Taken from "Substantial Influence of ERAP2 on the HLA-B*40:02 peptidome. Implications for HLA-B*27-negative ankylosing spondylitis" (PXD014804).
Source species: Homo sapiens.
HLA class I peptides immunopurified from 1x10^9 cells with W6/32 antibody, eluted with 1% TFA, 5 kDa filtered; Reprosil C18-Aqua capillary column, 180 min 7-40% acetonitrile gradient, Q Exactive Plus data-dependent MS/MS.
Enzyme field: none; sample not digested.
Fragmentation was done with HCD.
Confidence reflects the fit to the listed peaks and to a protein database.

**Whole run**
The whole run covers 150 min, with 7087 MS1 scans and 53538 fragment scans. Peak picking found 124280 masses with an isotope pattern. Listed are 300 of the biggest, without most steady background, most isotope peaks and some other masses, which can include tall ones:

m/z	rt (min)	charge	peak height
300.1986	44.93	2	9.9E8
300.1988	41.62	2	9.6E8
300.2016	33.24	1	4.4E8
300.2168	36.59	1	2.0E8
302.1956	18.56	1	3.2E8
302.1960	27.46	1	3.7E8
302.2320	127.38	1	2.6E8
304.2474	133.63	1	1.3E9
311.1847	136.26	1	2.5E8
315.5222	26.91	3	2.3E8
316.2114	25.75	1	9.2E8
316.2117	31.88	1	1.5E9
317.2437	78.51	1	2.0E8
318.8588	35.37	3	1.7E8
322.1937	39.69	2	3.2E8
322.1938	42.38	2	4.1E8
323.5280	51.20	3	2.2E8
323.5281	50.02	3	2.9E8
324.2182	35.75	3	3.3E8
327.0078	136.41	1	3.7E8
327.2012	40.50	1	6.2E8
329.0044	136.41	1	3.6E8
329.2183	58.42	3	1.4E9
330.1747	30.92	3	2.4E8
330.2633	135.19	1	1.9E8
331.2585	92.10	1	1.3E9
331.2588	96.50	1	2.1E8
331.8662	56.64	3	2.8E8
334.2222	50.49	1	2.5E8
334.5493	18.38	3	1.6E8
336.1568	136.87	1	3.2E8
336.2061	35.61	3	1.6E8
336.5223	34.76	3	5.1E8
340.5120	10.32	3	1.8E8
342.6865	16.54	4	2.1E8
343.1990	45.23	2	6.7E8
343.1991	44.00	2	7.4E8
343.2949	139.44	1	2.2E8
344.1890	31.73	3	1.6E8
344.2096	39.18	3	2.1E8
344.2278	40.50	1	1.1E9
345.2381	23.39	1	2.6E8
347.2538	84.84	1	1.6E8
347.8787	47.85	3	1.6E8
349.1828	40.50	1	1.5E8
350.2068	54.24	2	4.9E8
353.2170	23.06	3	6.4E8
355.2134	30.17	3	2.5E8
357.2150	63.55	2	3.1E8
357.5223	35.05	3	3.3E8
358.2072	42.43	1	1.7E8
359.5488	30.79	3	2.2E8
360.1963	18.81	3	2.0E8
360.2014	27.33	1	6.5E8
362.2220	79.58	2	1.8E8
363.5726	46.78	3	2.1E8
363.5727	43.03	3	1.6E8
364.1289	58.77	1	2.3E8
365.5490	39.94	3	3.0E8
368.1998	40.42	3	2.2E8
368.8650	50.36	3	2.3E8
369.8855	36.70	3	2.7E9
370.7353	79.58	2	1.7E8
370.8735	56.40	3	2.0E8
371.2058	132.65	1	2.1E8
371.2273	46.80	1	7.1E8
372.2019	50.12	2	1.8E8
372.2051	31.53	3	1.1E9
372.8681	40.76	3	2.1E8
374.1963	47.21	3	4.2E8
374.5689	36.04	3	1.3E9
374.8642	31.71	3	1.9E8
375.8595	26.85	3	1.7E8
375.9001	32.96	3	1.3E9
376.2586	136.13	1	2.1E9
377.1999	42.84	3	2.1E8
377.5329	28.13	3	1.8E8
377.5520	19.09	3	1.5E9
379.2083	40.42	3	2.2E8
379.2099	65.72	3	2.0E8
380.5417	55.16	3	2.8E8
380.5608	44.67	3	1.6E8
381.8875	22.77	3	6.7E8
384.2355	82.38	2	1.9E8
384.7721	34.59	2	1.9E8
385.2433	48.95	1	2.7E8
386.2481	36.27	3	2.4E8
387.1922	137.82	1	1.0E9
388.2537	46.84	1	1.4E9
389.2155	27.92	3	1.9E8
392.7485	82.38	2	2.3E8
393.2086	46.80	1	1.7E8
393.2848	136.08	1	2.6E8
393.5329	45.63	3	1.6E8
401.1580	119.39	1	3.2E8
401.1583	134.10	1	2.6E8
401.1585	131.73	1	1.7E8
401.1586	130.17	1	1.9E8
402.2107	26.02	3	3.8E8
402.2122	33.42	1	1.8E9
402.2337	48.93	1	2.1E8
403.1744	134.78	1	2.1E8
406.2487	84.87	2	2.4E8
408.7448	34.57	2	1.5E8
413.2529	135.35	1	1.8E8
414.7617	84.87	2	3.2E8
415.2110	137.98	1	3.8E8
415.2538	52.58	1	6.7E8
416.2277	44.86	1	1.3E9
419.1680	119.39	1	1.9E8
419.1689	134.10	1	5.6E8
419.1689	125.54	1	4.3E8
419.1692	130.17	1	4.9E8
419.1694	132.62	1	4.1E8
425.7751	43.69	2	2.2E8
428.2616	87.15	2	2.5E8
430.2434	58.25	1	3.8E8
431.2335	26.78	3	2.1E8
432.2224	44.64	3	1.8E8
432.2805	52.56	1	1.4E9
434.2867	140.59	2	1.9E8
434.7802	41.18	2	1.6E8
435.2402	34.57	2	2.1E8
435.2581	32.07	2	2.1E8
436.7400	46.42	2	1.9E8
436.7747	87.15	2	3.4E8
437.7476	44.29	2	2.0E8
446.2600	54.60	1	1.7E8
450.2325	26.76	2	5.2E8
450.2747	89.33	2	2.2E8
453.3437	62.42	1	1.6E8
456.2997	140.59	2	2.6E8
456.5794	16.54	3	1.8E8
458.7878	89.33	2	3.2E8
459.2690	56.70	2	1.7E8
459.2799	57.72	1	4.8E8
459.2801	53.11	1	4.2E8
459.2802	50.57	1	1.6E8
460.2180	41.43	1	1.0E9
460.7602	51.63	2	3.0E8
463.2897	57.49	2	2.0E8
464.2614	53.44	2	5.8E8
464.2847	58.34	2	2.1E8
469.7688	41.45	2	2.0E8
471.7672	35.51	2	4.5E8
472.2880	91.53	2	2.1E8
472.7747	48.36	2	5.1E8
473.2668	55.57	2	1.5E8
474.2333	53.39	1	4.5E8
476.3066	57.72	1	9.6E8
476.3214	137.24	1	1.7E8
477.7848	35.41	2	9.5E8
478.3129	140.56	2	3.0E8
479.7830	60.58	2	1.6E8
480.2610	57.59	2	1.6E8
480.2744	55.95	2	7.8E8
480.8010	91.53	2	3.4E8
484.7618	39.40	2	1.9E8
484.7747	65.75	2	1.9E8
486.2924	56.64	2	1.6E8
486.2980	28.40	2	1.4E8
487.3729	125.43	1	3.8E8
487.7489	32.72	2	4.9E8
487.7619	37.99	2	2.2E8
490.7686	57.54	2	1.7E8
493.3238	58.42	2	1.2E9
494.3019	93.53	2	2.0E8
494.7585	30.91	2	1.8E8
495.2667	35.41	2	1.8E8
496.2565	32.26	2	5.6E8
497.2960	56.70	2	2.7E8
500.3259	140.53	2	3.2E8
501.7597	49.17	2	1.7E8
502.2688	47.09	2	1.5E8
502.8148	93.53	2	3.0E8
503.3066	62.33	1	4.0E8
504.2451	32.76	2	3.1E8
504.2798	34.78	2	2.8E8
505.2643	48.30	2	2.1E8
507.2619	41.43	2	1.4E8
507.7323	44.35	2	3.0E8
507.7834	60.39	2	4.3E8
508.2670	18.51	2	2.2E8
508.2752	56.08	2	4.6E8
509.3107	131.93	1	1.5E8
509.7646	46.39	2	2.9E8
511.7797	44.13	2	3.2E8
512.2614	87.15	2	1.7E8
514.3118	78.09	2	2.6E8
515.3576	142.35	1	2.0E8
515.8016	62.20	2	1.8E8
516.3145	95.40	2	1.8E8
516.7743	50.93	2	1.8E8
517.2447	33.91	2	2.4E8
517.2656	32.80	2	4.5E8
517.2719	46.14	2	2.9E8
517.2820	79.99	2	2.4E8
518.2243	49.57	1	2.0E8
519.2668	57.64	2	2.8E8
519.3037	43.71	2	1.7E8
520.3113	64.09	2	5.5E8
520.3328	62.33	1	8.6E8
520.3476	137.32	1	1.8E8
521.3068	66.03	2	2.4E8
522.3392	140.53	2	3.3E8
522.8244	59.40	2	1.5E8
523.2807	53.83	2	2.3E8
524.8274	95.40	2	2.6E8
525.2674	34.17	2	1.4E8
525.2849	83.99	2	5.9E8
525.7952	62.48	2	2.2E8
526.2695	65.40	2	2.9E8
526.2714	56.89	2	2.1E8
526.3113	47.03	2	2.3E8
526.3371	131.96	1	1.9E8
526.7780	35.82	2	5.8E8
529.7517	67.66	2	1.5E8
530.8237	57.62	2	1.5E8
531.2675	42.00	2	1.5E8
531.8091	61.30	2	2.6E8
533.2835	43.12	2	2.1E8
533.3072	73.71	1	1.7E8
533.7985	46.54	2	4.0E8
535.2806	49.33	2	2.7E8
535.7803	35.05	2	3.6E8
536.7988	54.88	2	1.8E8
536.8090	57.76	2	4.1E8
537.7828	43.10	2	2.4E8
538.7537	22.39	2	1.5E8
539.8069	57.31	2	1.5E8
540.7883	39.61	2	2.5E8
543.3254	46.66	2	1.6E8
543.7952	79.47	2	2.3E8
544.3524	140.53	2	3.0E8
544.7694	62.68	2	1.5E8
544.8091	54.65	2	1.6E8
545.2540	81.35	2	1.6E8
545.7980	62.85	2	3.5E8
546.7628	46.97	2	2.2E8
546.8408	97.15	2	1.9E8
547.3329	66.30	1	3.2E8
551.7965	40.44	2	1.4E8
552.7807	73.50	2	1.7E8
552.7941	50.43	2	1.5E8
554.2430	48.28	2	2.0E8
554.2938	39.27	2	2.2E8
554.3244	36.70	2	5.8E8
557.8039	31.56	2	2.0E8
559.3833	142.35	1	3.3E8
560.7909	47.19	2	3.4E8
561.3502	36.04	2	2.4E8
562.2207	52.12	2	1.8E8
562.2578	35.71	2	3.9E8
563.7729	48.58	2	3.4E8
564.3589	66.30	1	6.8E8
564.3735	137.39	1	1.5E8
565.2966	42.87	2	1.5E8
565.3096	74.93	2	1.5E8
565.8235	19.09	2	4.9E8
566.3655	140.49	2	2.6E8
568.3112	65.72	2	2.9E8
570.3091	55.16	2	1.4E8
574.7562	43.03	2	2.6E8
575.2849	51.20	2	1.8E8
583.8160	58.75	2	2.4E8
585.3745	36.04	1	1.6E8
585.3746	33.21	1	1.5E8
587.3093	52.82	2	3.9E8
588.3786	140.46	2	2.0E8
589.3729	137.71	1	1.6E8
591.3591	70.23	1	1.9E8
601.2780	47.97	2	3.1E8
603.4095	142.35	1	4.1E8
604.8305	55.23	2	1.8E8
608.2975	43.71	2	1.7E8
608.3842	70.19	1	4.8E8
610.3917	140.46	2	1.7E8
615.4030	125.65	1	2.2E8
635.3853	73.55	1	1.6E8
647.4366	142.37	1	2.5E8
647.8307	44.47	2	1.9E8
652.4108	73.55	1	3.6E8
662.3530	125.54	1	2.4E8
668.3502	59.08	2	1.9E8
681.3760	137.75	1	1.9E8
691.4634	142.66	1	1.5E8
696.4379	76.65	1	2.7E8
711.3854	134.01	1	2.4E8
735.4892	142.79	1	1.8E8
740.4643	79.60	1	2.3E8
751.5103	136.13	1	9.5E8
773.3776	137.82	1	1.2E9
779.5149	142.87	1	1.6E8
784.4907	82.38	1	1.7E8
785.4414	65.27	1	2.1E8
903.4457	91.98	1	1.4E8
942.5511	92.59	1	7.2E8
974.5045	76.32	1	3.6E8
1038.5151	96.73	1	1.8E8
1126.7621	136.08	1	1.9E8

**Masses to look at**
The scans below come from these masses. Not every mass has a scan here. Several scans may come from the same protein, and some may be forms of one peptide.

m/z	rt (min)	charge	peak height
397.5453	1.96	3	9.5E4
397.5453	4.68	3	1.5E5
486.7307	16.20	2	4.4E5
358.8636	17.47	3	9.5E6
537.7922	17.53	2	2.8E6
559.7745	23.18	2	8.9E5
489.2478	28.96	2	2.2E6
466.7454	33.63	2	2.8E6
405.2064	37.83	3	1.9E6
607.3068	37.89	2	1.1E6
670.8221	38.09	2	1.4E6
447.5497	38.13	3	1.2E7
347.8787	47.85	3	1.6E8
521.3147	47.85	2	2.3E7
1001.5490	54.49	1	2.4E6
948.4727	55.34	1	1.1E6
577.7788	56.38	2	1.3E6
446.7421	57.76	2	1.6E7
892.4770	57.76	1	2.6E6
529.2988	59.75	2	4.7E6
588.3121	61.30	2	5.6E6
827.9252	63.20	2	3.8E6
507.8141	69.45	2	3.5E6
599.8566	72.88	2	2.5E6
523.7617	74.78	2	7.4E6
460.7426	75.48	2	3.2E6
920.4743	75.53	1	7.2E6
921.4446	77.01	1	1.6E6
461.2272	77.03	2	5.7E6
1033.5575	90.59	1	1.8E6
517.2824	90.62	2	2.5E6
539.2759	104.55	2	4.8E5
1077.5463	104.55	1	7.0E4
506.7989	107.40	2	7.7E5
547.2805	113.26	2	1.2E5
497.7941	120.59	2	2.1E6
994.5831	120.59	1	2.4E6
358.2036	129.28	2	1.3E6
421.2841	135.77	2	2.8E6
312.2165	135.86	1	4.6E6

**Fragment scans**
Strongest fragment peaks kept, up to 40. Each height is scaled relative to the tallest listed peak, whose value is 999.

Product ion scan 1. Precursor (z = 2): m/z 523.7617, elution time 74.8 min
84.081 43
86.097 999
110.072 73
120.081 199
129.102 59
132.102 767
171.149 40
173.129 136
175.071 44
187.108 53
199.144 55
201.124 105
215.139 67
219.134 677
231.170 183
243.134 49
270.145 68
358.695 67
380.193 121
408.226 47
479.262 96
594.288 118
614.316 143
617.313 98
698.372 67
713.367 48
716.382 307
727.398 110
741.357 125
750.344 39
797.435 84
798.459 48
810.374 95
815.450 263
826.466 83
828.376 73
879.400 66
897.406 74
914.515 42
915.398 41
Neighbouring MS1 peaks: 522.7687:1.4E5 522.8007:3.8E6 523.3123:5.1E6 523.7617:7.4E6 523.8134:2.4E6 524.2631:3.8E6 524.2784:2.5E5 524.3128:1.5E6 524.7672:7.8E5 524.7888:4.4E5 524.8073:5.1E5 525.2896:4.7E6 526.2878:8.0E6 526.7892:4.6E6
Rank 1: LEHVDFSSL
Reliability: high, 99%
Protein: DENN domain-containing protein 2D (DENND2D, Q9H6A0)
Peak identities:
86.097,L/I immonium
132.102,y1
219.134,y2
120.081,F immonium
741.357,b6
380.193,b3
594.288,b5
201.124,y2-H2O
479.262,b4
810.374,b7-H2O
897.406,b8-H2O
110.072,H immonium
215.139,a2
243.134,b2
713.367,a6
175.071,int(SS)

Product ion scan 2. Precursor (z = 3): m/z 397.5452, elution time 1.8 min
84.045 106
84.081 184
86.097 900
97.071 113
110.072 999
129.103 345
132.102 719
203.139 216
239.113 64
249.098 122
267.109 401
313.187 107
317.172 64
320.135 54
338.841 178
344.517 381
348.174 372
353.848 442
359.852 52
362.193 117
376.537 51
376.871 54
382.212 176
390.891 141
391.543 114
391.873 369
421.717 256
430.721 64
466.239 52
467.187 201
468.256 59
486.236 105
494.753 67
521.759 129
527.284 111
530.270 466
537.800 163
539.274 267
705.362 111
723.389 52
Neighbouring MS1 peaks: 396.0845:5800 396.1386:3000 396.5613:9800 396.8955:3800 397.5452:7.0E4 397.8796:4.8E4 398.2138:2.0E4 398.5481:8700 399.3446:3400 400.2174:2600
Rank 1: HEAEKKHQAL
Reliability: fairly high, 90%
Protein: Centromere protein F (CENPF, P49454)
Peak identities:
110.072,H immonium
86.097,L/I immonium
132.102,y1
530.270,b9^2+
267.109,b2
391.873,prec-NH3^3+
421.717,b7-H2O^2+
203.139,y2
467.187,b4
84.081,K-NH3 immonium
521.759,b9-NH3^2+
249.098,b2-H2O
362.193,b6^2+
391.543,prec-H2O^3+
705.362,b6-H2O
527.284,y9^2+
313.187,y3-H2O
84.045,E-H2O immonium
486.236,b8-NH3^2+
494.753,b8^2+
430.721,b7^2+
239.113,a2
468.256,y4
320.135,b3-H2O

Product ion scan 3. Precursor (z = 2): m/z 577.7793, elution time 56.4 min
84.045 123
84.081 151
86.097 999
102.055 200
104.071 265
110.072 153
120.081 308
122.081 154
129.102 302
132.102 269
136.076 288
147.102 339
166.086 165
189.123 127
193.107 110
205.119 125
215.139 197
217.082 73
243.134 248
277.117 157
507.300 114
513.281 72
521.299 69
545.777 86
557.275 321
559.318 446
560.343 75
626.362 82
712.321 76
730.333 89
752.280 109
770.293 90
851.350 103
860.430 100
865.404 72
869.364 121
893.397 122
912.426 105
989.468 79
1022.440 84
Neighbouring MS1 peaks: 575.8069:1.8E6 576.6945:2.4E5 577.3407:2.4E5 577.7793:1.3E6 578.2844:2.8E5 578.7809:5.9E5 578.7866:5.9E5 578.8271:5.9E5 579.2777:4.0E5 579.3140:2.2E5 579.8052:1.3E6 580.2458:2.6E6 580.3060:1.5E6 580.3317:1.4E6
Rank 1: IENRISM[Oxidation]EF
Reliability: high, 99%
Protein: Transcription initiation factor TFIID subunit 2 (TAF2, Q6P1X5)
Peak identities:
86.097,L/I immonium
120.081,F immonium
243.134,b2
102.055,E immonium
215.139,a2
166.086,y1
277.117,y2-H2O
84.045,E-H2O immonium
912.426,y7
860.430,b7
545.777,prec-CH4SO^2+
626.362,b5
989.468,b8
513.281,b4

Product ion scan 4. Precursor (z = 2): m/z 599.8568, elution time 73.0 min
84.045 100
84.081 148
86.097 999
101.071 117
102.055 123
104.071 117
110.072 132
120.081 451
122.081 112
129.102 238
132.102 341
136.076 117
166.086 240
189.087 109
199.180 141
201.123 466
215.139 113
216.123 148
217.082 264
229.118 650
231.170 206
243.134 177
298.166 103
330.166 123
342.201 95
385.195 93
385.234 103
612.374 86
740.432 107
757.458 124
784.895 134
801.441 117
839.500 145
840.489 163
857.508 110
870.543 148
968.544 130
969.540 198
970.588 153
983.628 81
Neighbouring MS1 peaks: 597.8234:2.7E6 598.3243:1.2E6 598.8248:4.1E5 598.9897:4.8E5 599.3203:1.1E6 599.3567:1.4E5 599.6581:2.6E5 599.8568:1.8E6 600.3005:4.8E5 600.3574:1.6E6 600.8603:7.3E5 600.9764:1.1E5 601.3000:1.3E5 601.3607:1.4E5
Rank 1: VELEQKIQVL
Reliability: high, 99%
Protein: Centromere protein F (CENPF, P49454)
Peak identities:
86.097,L/I immonium
229.118,b2
201.123,a2
132.102,y1
231.170,y2
243.134,int(EL)
840.489,b7
970.588,y8
84.081,K-NH3 immonium
839.500,y7-H2O
968.544,b8
102.055,E immonium
101.071,Q immonium
215.139,int(EL-CO)
857.508,y7
84.045,E-H2O immonium
342.201,b3
Likely interfering peptide: SEIILRQEVL (2+), giving b2 217.082, b3 330.166, y6 757.458, y7 870.543, b8 969.540, y8 983.628

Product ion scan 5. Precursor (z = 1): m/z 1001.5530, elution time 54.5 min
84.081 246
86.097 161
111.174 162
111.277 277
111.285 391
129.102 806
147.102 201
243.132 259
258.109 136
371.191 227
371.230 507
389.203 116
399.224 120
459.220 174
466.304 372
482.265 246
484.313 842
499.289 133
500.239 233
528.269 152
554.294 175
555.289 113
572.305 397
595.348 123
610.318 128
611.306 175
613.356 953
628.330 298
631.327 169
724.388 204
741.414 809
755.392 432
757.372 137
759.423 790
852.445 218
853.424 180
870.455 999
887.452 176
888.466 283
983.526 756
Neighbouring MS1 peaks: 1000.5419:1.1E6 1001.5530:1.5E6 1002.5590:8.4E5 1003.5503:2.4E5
Rank 1: IEKLEQEL
Reliability: high, 98%
Protein: Centromere protein F (CENPF, P49454)
Peak identities:
870.455,b7
613.356,b5
484.313,b4
741.414,b6
759.423,y6
371.230,b3
466.304,b4-H2O
888.466,y7
243.132,b2
84.081,K-NH3 immonium
500.239,y4-H2O
371.191,y3-H2O
852.445,b7-H2O
724.388,b6-NH3
853.424,b7-NH3
631.327,y5
86.097,L/I immonium
258.109,int(EQ)
499.289,int(KLEQ)
595.348,b5-H2O
389.203,y3

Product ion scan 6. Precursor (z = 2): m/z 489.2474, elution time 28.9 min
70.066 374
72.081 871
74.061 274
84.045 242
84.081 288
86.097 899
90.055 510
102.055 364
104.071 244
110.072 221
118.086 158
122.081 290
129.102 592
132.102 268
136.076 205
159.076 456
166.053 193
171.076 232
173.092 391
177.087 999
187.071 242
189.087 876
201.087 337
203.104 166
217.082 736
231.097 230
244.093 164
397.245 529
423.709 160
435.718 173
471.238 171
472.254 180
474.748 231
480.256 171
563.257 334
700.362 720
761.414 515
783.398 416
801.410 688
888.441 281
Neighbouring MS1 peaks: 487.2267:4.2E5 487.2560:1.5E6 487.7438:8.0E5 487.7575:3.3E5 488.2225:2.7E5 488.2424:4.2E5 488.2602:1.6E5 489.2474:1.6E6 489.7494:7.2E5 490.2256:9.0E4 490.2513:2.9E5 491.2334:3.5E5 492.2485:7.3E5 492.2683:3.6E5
Rank 1: SEVRVETSA
Reliability: high, 99%
Protein: Protein DBF4 homolog B (DBF4B, Q8NFT6)
Peak identities:
177.087,y2
189.087,a2
72.081,V immonium
217.082,b2
700.362,b6
801.410,b7
761.414,y7
90.055,y1
159.076,y2-H2O
783.398,b7-H2O
102.055,E immonium
888.441,b8
74.061,T immonium
84.045,E-H2O immonium
231.097,int(ET)
472.254,b4
435.718,b8-H2O^2+
203.104,int(ET-CO)

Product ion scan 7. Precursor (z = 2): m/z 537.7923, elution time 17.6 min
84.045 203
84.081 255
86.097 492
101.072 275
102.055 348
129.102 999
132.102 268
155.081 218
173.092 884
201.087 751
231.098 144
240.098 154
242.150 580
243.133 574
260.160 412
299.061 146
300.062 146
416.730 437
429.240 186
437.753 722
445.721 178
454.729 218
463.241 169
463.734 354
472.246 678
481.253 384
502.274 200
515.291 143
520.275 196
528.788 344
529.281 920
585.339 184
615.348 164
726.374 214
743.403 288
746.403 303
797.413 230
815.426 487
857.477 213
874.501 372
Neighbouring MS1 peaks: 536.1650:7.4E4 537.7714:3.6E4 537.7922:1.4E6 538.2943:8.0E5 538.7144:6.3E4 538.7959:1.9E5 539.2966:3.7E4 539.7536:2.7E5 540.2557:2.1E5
Rank 1: AEKKQTEQL
Reliability: high, 99%
Protein: Centromere protein F (CENPF, P49454)
Peak identities:
529.281,prec-NH3^2+
173.092,a2
201.087,b2
437.753,y7^2+
472.246,b8^2+
242.150,y2-H2O
243.133,y2-NH3
86.097,L/I immonium
815.426,b7
260.160,y2
874.501,y7
463.734,b8-NH3^2+
102.055,E immonium
528.788,prec-H2O^2+
746.403,y6
101.072,Q immonium
132.102,y1
84.081,K-NH3 immonium
797.413,b7-H2O
857.477,y7-NH3
84.045,E-H2O immonium
502.274,y8^2+
429.240,y7-NH3^2+
585.339,b5
463.241,b8-H2O^2+
231.098,int(TE)

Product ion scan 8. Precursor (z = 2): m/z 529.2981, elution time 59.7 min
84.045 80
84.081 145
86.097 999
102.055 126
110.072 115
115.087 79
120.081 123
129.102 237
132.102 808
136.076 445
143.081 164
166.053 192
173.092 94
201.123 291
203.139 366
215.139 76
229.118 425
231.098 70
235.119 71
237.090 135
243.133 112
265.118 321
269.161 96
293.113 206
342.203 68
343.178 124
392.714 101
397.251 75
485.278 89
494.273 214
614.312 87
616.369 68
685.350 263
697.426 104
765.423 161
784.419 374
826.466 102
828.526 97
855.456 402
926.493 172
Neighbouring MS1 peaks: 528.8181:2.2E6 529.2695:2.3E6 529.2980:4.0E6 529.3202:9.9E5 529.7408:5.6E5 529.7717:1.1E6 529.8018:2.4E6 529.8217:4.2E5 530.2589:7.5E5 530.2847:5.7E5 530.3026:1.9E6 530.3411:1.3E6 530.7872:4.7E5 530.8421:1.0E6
Rank 1: KELNEAVAAL
Reliability: high, 99%
Protein: Centromere protein F (CENPF, P49454)
Peak identities:
86.097,L/I immonium
132.102,y1
855.456,b8
784.419,b7
203.139,y2
685.350,b6
926.493,b9
143.081,int(AA)
84.081,K-NH3 immonium
102.055,E immonium
343.178,b6^2+
243.133,int(EL)
392.714,b7^2+
614.312,b5
84.045,E-H2O immonium
115.087,int(AA-CO)
215.139,int(EL-CO)

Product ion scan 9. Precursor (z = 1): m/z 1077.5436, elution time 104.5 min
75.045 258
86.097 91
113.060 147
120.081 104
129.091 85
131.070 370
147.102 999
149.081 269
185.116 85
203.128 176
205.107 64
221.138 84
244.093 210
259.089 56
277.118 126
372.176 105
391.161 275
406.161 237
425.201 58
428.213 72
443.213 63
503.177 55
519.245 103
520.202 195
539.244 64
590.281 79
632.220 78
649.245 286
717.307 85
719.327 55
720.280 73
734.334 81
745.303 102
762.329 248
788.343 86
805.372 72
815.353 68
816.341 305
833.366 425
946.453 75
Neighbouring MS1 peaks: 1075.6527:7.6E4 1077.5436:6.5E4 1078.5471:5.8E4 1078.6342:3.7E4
Rank 1: NEFEELAIL
Reliability: high, 98%
Protein: Eukaryotic translation initiation factor 2-alpha kinase 1 (EIF2AK1, Q9BQI3)
Peak identities:
833.366,b7
816.341,b7-NH3
649.245,b5
391.161,b3
762.329,b6
406.161,int(EFE)
244.093,b2
520.202,b4
372.176,int(EEL)
120.081,F immonium
519.245,int(FEEL)
745.303,b6-NH3
86.097,L/I immonium
734.334,a6
632.220,b5-NH3
946.453,b8
805.372,a7
815.353,b7-H2O
443.213,int(EELA)
503.177,b4-NH3

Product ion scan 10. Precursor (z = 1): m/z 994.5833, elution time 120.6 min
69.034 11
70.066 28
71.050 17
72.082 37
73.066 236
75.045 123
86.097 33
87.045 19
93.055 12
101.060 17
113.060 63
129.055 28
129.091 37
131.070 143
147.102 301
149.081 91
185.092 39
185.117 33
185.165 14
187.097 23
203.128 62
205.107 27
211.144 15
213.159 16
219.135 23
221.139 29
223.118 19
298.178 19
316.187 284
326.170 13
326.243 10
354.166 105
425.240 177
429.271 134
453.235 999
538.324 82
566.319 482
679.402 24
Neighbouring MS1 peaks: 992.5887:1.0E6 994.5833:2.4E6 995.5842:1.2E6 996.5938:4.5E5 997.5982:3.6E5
Rank 1: [Gln->pyro-Glu]-QEIVILPSL
Reliability: high, 99%
Protein: Spastin (SPAST, Q9UBP0)
Peak identities:
453.235,b4
566.319,b5
316.187,y3
425.240,a4
429.271,y4
354.166,b3
538.324,a5
185.092,int(PS)
72.082,V immonium
86.097,L/I immonium
70.066,P immonium
679.402,b6
219.135,y2
298.178,y3-H2O
213.159,int(IV)
211.144,int(LP)
185.165,int(IV-CO)
326.170,a3
326.243,int(IVI)

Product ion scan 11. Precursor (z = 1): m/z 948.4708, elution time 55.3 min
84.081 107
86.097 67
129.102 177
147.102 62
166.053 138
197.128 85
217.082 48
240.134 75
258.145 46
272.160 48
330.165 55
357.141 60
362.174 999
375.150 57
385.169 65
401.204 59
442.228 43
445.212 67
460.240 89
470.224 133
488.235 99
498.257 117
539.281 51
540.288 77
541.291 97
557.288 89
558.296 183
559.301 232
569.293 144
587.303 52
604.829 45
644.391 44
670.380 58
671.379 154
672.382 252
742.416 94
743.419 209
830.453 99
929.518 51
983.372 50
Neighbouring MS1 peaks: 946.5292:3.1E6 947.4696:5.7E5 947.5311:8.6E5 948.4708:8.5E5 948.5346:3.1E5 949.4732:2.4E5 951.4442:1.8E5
Rank 1: SELASVPVM[Oxidation]
Reliability: high, 99%
Protein: Zinc finger CCCH domain-containing protein 7A (ZC3H7A, Q8IWR0)
Peak identities:
362.174,y3
569.293,b6-H2O
166.053,y1
470.224,b5-H2O
488.235,b5
460.240,a5
240.134,int(ASV-H2O)
86.097,L/I immonium
401.204,b4
330.165,b3
587.303,b6
272.160,int(LAS)
217.082,b2
258.145,int(ASV)

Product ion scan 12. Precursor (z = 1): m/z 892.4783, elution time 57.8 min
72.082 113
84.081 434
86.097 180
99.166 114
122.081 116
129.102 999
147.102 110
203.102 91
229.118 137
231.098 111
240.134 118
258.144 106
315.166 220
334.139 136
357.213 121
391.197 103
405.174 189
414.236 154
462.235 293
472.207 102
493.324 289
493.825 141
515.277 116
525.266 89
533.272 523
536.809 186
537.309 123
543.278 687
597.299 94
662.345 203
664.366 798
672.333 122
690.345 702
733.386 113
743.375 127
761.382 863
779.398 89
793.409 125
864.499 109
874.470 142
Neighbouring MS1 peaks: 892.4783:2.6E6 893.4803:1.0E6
Rank 1: VEKGEFAL
Reliability: high, 99%
Protein: Centromere protein F (CENPF, P49454)
Peak identities:
761.382,b7
664.366,y6
690.345,b6
543.278,b5
84.081,K-NH3 immonium
462.235,int(KGEF)
315.166,int(EKG)
405.174,int(GEFA)
86.097,L/I immonium
414.236,b4
874.470,prec-H2O
229.118,b2
334.139,int(GEF)
743.375,b7-H2O
793.409,y7
672.333,b6-H2O
357.213,b3
240.134,int(EK-H2O)
72.082,V immonium
733.386,a7
258.144,int(EK)
525.266,b5-H2O

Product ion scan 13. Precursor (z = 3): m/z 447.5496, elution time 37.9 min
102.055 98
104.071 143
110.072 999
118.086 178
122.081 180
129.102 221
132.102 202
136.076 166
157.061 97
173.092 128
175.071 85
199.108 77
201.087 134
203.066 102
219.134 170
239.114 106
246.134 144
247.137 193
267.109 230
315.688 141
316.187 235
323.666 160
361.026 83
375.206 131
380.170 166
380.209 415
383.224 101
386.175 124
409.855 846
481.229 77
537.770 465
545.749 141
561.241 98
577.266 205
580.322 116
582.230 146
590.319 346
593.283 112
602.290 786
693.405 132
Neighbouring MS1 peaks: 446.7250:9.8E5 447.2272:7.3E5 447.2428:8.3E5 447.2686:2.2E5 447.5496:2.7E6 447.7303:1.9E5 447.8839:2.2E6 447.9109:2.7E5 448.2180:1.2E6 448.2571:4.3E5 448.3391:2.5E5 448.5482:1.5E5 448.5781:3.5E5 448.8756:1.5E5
Rank 1: HEWEERRDAL
Reliability: high, 99%
Protein: Zinc finger CCCH domain-containing protein 7A (ZC3H7A, Q8IWR0)
Peak identities:
110.072,H immonium
602.290,y9^2+
537.770,y8^2+
380.209,y6^2+
267.109,b2
132.102,y1
582.230,b4
315.688,y5^2+
593.283,y9-H2O^2+
239.114,a2
561.241,b8-NH3^2+
102.055,E immonium

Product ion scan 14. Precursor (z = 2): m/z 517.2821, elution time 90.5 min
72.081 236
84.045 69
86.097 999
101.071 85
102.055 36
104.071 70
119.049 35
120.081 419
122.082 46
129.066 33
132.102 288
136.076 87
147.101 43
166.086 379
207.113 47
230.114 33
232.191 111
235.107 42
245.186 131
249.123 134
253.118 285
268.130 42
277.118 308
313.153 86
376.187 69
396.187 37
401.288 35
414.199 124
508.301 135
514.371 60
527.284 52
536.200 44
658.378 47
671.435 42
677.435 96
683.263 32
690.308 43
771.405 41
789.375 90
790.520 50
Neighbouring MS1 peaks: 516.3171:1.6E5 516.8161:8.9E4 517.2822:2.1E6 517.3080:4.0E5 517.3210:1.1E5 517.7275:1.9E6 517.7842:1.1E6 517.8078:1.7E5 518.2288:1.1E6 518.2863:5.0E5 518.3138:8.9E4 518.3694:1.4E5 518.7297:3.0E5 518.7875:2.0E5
Rank 1: FEVPSTQLL
Reliability: high, 99%
Protein: Small ribosomal subunit protein mS27 (MRPS27, Q92552)
Peak identities:
86.097,L/I immonium
120.081,F immonium
277.118,b2
132.102,y1
72.081,V immonium
249.123,a2
245.186,y2
414.199,int(PSTQ)
789.375,b7
101.071,Q immonium
84.045,E-H2O immonium
376.187,b3
527.284,int(PSTQL)
658.378,y6
102.055,E immonium
230.114,int(TQ)

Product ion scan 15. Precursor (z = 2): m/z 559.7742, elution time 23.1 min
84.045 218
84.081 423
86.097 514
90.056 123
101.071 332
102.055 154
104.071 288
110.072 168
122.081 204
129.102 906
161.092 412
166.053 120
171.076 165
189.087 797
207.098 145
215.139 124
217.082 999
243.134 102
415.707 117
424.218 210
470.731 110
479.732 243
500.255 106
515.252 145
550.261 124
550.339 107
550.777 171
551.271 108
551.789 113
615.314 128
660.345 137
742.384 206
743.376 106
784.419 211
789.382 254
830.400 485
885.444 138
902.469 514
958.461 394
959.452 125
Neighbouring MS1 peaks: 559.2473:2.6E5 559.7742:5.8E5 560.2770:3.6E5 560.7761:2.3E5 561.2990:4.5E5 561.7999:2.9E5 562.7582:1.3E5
Rank 1: SELERSQQAA
Reliability: high, 99%
Protein: Centromere protein F (CENPF, P49454)
Peak identities:
217.082,b2
189.087,a2
86.097,L/I immonium
902.469,y8
830.400,b7
161.092,y2
958.461,b8
101.071,Q immonium
789.382,y7
479.732,b8^2+
84.045,E-H2O immonium
550.777,prec-H2O^2+
102.055,E immonium
515.252,b9^2+
885.444,y8-NH3
660.345,y6
615.314,b5
215.139,int(EL-CO)
90.056,y1
415.707,b7^2+
470.731,b8-H2O^2+
551.271,prec-NH3^2+
500.255,int(RSQQ)
243.134,int(EL)

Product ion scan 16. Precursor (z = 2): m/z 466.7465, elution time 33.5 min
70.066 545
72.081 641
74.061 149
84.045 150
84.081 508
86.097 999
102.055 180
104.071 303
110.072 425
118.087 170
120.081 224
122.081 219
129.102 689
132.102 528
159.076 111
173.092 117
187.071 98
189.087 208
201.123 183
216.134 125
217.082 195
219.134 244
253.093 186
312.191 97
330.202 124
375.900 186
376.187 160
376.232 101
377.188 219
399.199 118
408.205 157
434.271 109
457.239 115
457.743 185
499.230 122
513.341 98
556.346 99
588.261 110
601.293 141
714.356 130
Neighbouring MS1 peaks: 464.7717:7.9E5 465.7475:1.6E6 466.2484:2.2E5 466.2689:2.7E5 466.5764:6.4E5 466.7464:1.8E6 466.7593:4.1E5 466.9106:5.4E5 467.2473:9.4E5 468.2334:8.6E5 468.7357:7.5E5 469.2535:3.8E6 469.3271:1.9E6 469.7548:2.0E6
Rank 1: HDFVSKTV
Reliability: high, 98%
Protein: Rac GTPase-activating protein 1 (RACGAP1, Q9H0H5)
Peak identities:
72.081,V immonium
84.081,K-NH3 immonium
110.072,H immonium
219.134,y2
120.081,F immonium
253.093,b2
457.743,prec-H2O^2+
201.123,y2-H2O
118.087,y1
408.205,b7^2+
74.061,T immonium
714.356,b6
330.202,y3-NH3
499.230,b4
399.199,b7-H2O^2+

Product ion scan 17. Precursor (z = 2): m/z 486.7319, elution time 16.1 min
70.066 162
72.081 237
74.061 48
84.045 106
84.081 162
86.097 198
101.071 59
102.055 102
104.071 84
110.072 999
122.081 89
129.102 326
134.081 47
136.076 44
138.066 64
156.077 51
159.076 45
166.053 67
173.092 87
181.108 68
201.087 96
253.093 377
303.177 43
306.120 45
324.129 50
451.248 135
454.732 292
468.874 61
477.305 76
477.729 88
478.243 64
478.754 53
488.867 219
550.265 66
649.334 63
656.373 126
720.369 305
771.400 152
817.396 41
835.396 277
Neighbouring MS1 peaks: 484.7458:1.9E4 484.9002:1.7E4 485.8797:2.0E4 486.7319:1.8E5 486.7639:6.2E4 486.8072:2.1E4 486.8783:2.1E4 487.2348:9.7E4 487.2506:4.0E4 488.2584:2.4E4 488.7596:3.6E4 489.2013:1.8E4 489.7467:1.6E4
Rank 1: HDAVVREM[Oxidation]
Reliability: high, 99%
Protein: Proto-oncogene c-Rel (REL, Q04864)
Peak identities:
110.072,H immonium
253.093,b2
720.369,y6
454.732,prec-CH4SO^2+
835.396,y7
72.081,V immonium
771.400,y7-CH4SO
656.373,y6-CH4SO
84.045,E-H2O immonium
102.055,E immonium
477.729,prec-H2O^2+
166.053,y1
550.265,y4
649.334,y5
324.129,b3
306.120,b3-H2O

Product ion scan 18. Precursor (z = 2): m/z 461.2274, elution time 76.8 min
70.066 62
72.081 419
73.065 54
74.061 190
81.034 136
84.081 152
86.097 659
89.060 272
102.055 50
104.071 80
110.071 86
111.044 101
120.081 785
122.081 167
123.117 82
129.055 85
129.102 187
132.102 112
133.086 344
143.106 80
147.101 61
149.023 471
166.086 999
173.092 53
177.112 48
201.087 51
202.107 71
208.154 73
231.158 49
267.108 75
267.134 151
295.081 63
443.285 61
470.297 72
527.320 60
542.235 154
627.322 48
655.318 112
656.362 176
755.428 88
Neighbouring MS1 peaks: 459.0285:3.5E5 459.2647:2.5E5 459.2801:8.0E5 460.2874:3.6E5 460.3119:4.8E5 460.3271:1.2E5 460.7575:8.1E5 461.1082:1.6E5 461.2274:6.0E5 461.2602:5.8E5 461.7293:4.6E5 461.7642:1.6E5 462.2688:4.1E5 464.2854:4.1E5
Rank 1: HEFGAITF
Reliability: high, 98%
Protein: 5-aminolevulinate synthase, non-specific, mitochondrial (ALAS1, P13196)
Peak identities:
166.086,y1
120.081,F immonium
86.097,L/I immonium
74.061,T immonium
542.235,b5
267.134,y2
655.318,b6
110.071,H immonium
267.108,b2
102.055,E immonium
627.322,a6

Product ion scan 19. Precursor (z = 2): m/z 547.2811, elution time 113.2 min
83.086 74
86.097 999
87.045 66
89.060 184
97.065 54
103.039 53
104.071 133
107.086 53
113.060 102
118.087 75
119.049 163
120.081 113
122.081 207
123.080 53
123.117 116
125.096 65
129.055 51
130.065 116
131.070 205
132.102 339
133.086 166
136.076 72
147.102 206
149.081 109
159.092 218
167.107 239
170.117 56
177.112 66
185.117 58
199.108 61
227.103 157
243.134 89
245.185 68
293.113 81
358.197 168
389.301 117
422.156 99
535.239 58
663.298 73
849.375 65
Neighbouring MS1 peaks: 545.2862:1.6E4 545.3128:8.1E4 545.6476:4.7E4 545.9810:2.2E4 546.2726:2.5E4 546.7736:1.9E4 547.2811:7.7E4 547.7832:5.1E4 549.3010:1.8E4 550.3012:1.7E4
Rank 1: YEELQWLL
Reliability: high, 99%
Protein: Transcription initiation factor TFIID subunit 2 (TAF2, Q6P1X5)
Peak identities:
86.097,L/I immonium
132.102,y1
159.092,W immonium
422.156,b3
293.113,b2
663.298,b5
136.076,Y immonium
245.185,y2
849.375,b6
535.239,b4

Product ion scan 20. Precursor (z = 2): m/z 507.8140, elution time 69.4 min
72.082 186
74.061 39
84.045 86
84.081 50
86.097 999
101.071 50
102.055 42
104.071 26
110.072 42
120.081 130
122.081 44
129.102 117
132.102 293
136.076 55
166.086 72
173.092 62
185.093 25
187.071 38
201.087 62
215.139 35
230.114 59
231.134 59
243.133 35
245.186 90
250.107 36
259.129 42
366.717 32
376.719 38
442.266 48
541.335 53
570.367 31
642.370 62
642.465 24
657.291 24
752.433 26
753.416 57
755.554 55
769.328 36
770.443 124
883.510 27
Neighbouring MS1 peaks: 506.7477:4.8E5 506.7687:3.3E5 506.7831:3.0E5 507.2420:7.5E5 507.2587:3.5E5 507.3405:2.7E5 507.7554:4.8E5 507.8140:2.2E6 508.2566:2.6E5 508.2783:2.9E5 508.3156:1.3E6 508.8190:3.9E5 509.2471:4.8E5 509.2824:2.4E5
Rank 1: AEKLVTQII
Reliability: high, 99%
Protein: Intermembrane lipid transfer protein VPS13A (VPS13A, Q96RL7)
Peak identities:
86.097,L/I immonium
132.102,y1
72.082,V immonium
770.443,b7
245.186,y2
84.045,E-H2O immonium
173.092,a2
201.087,b2
230.114,int(TQ)
753.416,b7-NH3
541.335,b5
84.081,K-NH3 immonium
101.071,Q immonium
442.266,b4
102.055,E immonium
74.061,T immonium
376.719,b7-H2O^2+
752.433,b7-H2O

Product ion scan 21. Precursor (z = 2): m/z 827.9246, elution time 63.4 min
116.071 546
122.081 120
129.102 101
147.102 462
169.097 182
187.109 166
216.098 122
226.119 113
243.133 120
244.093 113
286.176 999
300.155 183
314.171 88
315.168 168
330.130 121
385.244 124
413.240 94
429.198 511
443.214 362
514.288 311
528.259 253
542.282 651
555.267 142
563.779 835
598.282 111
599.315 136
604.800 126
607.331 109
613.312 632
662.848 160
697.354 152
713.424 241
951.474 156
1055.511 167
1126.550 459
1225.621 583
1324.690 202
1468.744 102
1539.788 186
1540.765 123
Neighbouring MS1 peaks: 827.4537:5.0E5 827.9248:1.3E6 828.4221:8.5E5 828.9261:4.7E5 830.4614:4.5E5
Rank 1: NEEEIRANVAVVSGAP
Reliability: fairly high, 90%
Protein: Syntenin-1 (SDCBP, O00560)
Peak identities:
286.176,int(VVS)
563.779,b10^2+
613.312,b11^2+
1225.621,b11
116.071,y1
1126.550,b10
528.259,b9^2+
1324.690,b12
1539.788,b15
169.097,y2-H2O
315.168,int(VSGA)
1055.511,b9
187.109,y2
662.848,b12^2+
697.354,b13-H2O^2+
555.267,b10-NH3^2+
604.800,b11-NH3^2+
216.098,a2
243.133,int(EI)
226.119,y3-H2O
244.093,b2
1468.744,b14

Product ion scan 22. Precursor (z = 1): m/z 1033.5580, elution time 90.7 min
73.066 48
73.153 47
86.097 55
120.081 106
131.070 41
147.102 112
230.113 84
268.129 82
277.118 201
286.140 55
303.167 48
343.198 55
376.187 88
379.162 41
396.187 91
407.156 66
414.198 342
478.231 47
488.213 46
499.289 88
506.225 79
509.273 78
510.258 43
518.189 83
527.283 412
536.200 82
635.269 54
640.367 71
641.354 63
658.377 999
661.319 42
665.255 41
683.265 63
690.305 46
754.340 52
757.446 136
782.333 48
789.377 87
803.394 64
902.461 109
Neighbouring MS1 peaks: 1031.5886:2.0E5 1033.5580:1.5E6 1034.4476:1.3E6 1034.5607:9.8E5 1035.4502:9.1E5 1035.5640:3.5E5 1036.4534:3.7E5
The same neutral mass as scan 14, at another charge and at about the same time. Recurring here: that scan's b2, b3, b7 and y6.
Rank 1: FEVPSTQLL
Reliability: high, 99%
Protein: Small ribosomal subunit protein mS27 (MRPS27, Q92552)
Peak identities:
658.377,y6
527.283,int(PSTQL)
414.198,int(PSTQ)
277.118,b2
757.446,y7
902.461,b8
120.081,F immonium
376.187,b3
789.377,b7
230.113,int(TQ)
268.129,int(PST-H2O)
640.367,y6-H2O
641.354,y6-NH3
343.198,int(TQL)
286.140,int(PST)
86.097,L/I immonium
661.319,b6

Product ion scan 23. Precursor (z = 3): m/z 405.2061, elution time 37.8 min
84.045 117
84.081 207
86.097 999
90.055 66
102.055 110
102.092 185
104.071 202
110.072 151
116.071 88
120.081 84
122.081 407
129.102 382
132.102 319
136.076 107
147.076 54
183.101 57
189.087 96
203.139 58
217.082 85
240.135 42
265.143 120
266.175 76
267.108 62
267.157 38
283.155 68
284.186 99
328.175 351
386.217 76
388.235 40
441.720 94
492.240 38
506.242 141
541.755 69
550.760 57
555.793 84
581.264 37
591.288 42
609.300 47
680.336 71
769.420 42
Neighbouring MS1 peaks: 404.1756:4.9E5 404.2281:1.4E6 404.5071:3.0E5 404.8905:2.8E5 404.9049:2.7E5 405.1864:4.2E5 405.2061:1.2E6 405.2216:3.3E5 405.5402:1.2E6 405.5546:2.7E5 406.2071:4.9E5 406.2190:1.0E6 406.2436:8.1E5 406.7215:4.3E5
Rank 1: SEKASIEHEAL
Reliability: fairly high, 90%
Protein: Centromere protein F (CENPF, P49454)
Peak identities:
86.097,L/I immonium
132.102,y1
84.081,K-NH3 immonium
110.072,H immonium
506.242,b9^2+
84.045,E-H2O immonium
102.055,E immonium
189.087,a2
441.720,b8^2+
217.082,b2
541.755,b10^2+
203.139,y2

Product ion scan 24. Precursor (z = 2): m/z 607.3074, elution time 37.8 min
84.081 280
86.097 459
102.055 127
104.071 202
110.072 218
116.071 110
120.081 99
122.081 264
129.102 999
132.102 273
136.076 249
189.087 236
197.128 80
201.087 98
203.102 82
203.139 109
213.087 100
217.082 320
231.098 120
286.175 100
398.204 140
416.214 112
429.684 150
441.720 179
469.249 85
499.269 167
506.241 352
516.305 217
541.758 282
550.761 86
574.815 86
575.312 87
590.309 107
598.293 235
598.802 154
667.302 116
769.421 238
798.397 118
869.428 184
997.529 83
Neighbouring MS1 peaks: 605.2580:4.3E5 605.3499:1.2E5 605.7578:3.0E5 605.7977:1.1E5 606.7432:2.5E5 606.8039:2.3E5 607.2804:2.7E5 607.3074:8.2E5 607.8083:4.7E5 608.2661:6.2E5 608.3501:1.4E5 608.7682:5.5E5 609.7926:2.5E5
The same neutral mass as scan 23, in a different charge state and at about the same time. The peaks in common include that scan's b2, b8^2+, b9^2+, b10^2+, y1 and y2.
Rank 1: SEKASIEHEAL
Reliability: high, 99%
Protein: Centromere protein F (CENPF, P49454)
Peak identities:
86.097,L/I immonium
506.241,b9^2+
217.082,b2
541.758,b10^2+
84.081,K-NH3 immonium
132.102,y1
189.087,a2
110.072,H immonium
869.428,y8
441.720,b8^2+
499.269,y9^2+
398.204,b4-H2O
102.055,E immonium
798.397,y7
416.214,b4
203.139,y2
201.087,int(EA)
997.529,y9

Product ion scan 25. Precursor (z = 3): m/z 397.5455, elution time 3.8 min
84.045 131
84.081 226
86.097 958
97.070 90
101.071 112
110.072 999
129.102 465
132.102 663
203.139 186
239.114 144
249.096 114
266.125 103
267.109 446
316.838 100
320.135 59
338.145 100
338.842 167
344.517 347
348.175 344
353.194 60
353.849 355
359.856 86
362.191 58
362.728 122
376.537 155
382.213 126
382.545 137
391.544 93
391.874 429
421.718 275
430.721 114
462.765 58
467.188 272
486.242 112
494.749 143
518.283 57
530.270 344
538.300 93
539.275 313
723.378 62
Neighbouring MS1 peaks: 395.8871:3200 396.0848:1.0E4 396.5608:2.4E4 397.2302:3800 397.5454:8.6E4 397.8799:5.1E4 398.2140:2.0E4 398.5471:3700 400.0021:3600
The same precursor as scan 2, but 2 min later. Shared peaks include scan 2's b2, b4, b6^2+, b7^2+, b8^2+, b9^2+, y1 and y2.
Rank 1: HEAEKKHQAL
Reliability: fairly high, 90%
Protein: Centromere protein F (CENPF, P49454)
Peak identities:
110.072,H immonium
86.097,L/I immonium
132.102,y1
267.109,b2
391.874,prec-NH3^3+
530.270,b9^2+
421.718,b7-H2O^2+
467.188,b4
84.081,K-NH3 immonium
203.139,y2
239.114,a2
494.749,b8^2+
84.045,E-H2O immonium
362.728,y6^2+
249.096,b2-H2O
430.721,b7^2+
486.242,b8-NH3^2+
101.071,Q immonium
266.125,int(HQ)
338.145,b3
391.544,prec-H2O^3+
723.378,b6
320.135,b3-H2O
362.191,b6^2+
462.765,y8^2+
518.283,y9-H2O^2+

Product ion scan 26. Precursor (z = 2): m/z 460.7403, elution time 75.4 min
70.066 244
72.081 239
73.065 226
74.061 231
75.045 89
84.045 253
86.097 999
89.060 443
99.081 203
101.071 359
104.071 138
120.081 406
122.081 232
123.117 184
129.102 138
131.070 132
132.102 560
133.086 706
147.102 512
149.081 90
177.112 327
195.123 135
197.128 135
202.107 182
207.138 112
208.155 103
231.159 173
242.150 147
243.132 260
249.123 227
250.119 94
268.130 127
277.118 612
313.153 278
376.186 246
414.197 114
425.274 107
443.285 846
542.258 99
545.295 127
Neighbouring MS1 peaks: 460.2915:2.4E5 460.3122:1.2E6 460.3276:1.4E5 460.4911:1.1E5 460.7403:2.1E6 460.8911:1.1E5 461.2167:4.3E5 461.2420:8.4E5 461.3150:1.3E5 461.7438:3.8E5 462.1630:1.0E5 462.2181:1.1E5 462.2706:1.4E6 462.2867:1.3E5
Against scan 14, the neutral mass is about 113.08 Da lighter. Recurring here: that scan's b2, b3 and y1. Shifted by that mass: that scan's y6 to 545.295 (y5 here).
Rank 1: FEVPSTQL
Reliability: fairly high, 90%
Protein: Small ribosomal subunit protein mS27 (MRPS27, Q92552)
Peak identities:
86.097,L/I immonium
277.118,b2
132.102,y1
120.081,F immonium
101.071,Q immonium
243.132,y2-NH3
84.045,E-H2O immonium
376.186,b3
70.066,P immonium
72.081,V immonium
74.061,T immonium
249.123,a2
242.150,y2-H2O
545.295,y5
414.197,int(PSTQ)
542.258,b5-H2O

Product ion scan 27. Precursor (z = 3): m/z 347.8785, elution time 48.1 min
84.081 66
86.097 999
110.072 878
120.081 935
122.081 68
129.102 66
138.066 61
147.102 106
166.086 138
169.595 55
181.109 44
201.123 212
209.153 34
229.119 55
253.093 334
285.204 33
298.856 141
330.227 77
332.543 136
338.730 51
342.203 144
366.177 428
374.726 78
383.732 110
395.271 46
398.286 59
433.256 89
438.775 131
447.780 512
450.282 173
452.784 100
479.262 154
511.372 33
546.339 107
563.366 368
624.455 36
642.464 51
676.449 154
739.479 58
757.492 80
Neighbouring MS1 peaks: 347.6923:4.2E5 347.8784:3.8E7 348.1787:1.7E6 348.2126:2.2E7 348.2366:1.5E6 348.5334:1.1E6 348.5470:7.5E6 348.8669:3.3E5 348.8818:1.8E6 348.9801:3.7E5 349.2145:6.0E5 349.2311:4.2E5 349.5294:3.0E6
Rank 1: HDILIRKF
Reliability: high, 99%
Protein: Programmed cell death protein 6 (PDCD6, O75340)
Peak identities:
86.097,L/I immonium
120.081,F immonium
110.072,H immonium
366.177,b3
563.366,y4
253.093,b2
201.123,int(DI-CO)
450.282,y3
676.449,y5
479.262,b4
342.203,prec-NH3^3+
166.086,y1
438.775,b7^2+
546.339,y4-NH3
452.784,y7^2+
433.256,y3-NH3
374.726,b6^2+
84.081,K-NH3 immonium
398.286,int(IRK)
229.119,int(DI)
338.730,y5^2+
395.271,y6^2+
285.204,int(RK)
511.372,int(LIRK)

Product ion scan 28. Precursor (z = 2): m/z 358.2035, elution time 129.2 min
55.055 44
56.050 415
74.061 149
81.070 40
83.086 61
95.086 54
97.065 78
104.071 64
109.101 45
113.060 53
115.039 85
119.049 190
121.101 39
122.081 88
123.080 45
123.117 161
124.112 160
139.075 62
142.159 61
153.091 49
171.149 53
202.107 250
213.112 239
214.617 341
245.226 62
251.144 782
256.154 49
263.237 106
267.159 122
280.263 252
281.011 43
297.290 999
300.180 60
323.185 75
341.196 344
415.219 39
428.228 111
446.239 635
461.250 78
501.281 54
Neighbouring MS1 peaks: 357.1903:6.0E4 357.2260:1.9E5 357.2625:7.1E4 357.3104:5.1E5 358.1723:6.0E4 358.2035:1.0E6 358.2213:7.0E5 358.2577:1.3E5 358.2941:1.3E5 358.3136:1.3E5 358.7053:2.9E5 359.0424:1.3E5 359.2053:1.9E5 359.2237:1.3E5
Rank 1: no confident match

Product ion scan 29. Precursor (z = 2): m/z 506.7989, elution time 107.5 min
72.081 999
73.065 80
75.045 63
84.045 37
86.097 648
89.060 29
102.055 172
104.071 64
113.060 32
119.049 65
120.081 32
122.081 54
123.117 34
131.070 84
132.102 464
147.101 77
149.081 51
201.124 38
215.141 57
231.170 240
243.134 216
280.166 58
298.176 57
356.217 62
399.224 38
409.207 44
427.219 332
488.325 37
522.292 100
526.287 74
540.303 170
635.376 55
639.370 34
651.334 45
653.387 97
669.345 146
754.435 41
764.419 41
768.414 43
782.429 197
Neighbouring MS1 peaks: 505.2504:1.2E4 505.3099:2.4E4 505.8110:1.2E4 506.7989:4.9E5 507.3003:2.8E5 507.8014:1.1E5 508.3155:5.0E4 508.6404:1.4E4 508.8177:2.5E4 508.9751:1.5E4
Rank 1: IELPSLEVL
Reliability: high, 99%
Protein: Eukaryotic translation initiation factor 2-alpha kinase 1 (EIF2AK1, Q9BQI3)
Peak identities:
72.081,V immonium
86.097,L/I immonium
132.102,y1
427.219,int(ELPS)
231.170,y2
243.134,b2
782.429,b7
102.055,E immonium
540.303,b5
522.292,b5-H2O
653.387,b6
526.287,int(PSLEV)
356.217,b3
280.166,int(LPS-H2O)
215.141,a2
298.176,int(LPS)
635.376,b6-H2O
764.419,b7-H2O
754.435,a7
201.124,int(SL)
84.045,E-H2O immonium
639.370,y6-H2O

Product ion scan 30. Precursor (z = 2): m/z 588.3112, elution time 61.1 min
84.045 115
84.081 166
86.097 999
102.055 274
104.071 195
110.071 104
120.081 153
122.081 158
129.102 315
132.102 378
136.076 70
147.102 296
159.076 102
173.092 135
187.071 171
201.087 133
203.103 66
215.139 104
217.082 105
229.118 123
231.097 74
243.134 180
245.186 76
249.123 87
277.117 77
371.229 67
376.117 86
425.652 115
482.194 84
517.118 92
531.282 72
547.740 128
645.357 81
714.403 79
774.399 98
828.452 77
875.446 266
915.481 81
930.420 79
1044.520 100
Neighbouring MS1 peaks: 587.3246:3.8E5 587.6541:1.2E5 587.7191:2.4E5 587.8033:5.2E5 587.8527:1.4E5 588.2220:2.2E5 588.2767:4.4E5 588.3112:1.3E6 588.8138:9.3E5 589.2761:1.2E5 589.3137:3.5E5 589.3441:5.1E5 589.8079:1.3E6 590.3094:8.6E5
Rank 1: KELTLENSEL
Reliability: high, 99%
Protein: Centromere protein F (CENPF, P49454)
Peak identities:
86.097,L/I immonium
132.102,y1
102.055,E immonium
243.134,y2-H2O
84.081,K-NH3 immonium
84.045,E-H2O immonium
1044.520,b9
915.481,b8
714.403,b6
828.452,b7
371.229,b3

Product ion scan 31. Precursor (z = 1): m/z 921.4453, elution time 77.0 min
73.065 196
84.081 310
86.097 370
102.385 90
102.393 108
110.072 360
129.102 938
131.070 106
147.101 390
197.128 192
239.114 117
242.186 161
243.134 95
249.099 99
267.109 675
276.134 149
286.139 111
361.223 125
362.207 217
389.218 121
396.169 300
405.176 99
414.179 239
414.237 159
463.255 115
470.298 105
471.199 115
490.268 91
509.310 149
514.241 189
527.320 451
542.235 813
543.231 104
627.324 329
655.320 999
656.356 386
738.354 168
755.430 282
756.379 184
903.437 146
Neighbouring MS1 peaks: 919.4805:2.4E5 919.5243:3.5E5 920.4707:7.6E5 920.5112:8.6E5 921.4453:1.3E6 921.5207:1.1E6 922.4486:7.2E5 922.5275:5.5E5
The same neutral mass as scan 18, in a different charge state and at about the same time. Shared peaks include that scan's b2, b5 and b6.
Rank 1: HEFGAITF
Reliability: high, 99%
Protein: 5-aminolevulinate synthase, non-specific, mitochondrial (ALAS1, P13196)
Peak identities:
655.320,b6
542.235,b5
267.109,b2
86.097,L/I immonium
110.072,H immonium
627.324,a6
414.179,b3
362.207,y3-H2O
514.241,a5
738.354,b7-H2O
276.134,int(FGA)
903.437,prec-H2O
389.218,int(FGAI)
239.114,a2
471.199,b4
405.176,int(EFGA)
490.268,y5-H2O

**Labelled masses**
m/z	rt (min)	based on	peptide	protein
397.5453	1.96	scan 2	HEAEKKHQAL	CENPF
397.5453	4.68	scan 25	HEAEKKHQAL	CENPF
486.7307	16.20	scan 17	HDAVVREM[Oxidation]	REL
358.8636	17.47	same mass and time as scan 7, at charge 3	AEKKQTEQL	CENPF
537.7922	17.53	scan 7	AEKKQTEQL	CENPF
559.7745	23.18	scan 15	SELERSQQAA	CENPF
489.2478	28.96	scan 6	SEVRVETSA	DBF4B
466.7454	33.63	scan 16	HDFVSKTV	RACGAP1
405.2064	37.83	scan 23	SEKASIEHEAL	CENPF
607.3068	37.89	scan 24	SEKASIEHEAL	CENPF
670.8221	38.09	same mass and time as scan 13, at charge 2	HEWEERRDAL	ZC3H7A
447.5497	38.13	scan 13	HEWEERRDAL	ZC3H7A
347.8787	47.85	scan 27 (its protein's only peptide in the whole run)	HDILIRKF	PDCD6 (rests on one peptide)
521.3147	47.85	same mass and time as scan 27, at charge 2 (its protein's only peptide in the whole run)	HDILIRKF	PDCD6 (rests on one peptide)
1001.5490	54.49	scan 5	IEKLEQEL	CENPF
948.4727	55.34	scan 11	SELASVPVM[Oxidation]	ZC3H7A
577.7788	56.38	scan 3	IENRISM[Oxidation]EF	TAF2
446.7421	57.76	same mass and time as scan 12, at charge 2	VEKGEFAL	CENPF
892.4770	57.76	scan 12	VEKGEFAL	CENPF
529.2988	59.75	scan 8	KELNEAVAAL	CENPF
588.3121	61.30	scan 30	KELTLENSEL	CENPF
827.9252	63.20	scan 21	NEEEIRANVAVVSGAP	SDCBP
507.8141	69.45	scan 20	AEKLVTQII	VPS13A
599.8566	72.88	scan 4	VELEQKIQVL	CENPF
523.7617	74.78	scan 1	LEHVDFSSL	DENND2D
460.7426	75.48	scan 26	FEVPSTQL	MRPS27
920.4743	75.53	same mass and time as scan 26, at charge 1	FEVPSTQL	MRPS27
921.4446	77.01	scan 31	HEFGAITF	ALAS1
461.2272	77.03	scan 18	HEFGAITF	ALAS1
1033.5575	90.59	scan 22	FEVPSTQLL	MRPS27
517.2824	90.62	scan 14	FEVPSTQLL	MRPS27
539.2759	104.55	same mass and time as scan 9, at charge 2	NEFEELAIL	EIF2AK1
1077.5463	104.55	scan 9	NEFEELAIL	EIF2AK1
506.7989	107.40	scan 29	IELPSLEVL	EIF2AK1
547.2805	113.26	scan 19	YEELQWLL	TAF2
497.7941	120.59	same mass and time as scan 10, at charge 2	[Gln->pyro-Glu]-QEIVILPSL	SPAST
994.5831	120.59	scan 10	[Gln->pyro-Glu]-QEIVILPSL	SPAST
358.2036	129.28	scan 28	unknown	-
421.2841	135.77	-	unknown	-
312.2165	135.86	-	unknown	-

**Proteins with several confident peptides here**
- Scans 2, 4, 5, 7, 8, 12, 15, 23, 24, 25 and 30: 9 peptides of Centromere protein F (CENPF, P49454). These scans cover residues 111-118, 123-132, 1626-1634, 1909-1919, 2098-2105, 2266-2275, 2563-2572, 2665-2674 and 2704-2713 of its 3114 residues.
- Scans 3 and 19: 2 peptides of Transcription initiation factor TFIID subunit 2 (TAF2, Q6P1X5). These scans cover residues 460-468 and 904-911 of its 1199 residues.
- Scans 9 and 29: 2 peptides of Eukaryotic translation initiation factor 2-alpha kinase 1 (EIF2AK1, Q9BQI3). These scans cover residues 165-173 and 249-257 of its 630 residues.
- Scans 11 and 13: 2 peptides of Zinc finger CCCH domain-containing protein 7A (ZC3H7A, Q8IWR0). These scans cover residues 232-240 and 931-940 of its 971 residues.
- Scans 14, 22 and 26: 2 peptides of Small ribosomal subunit protein mS27 (MRPS27, Q92552). These scans cover residues 173-181 of its 414 residues.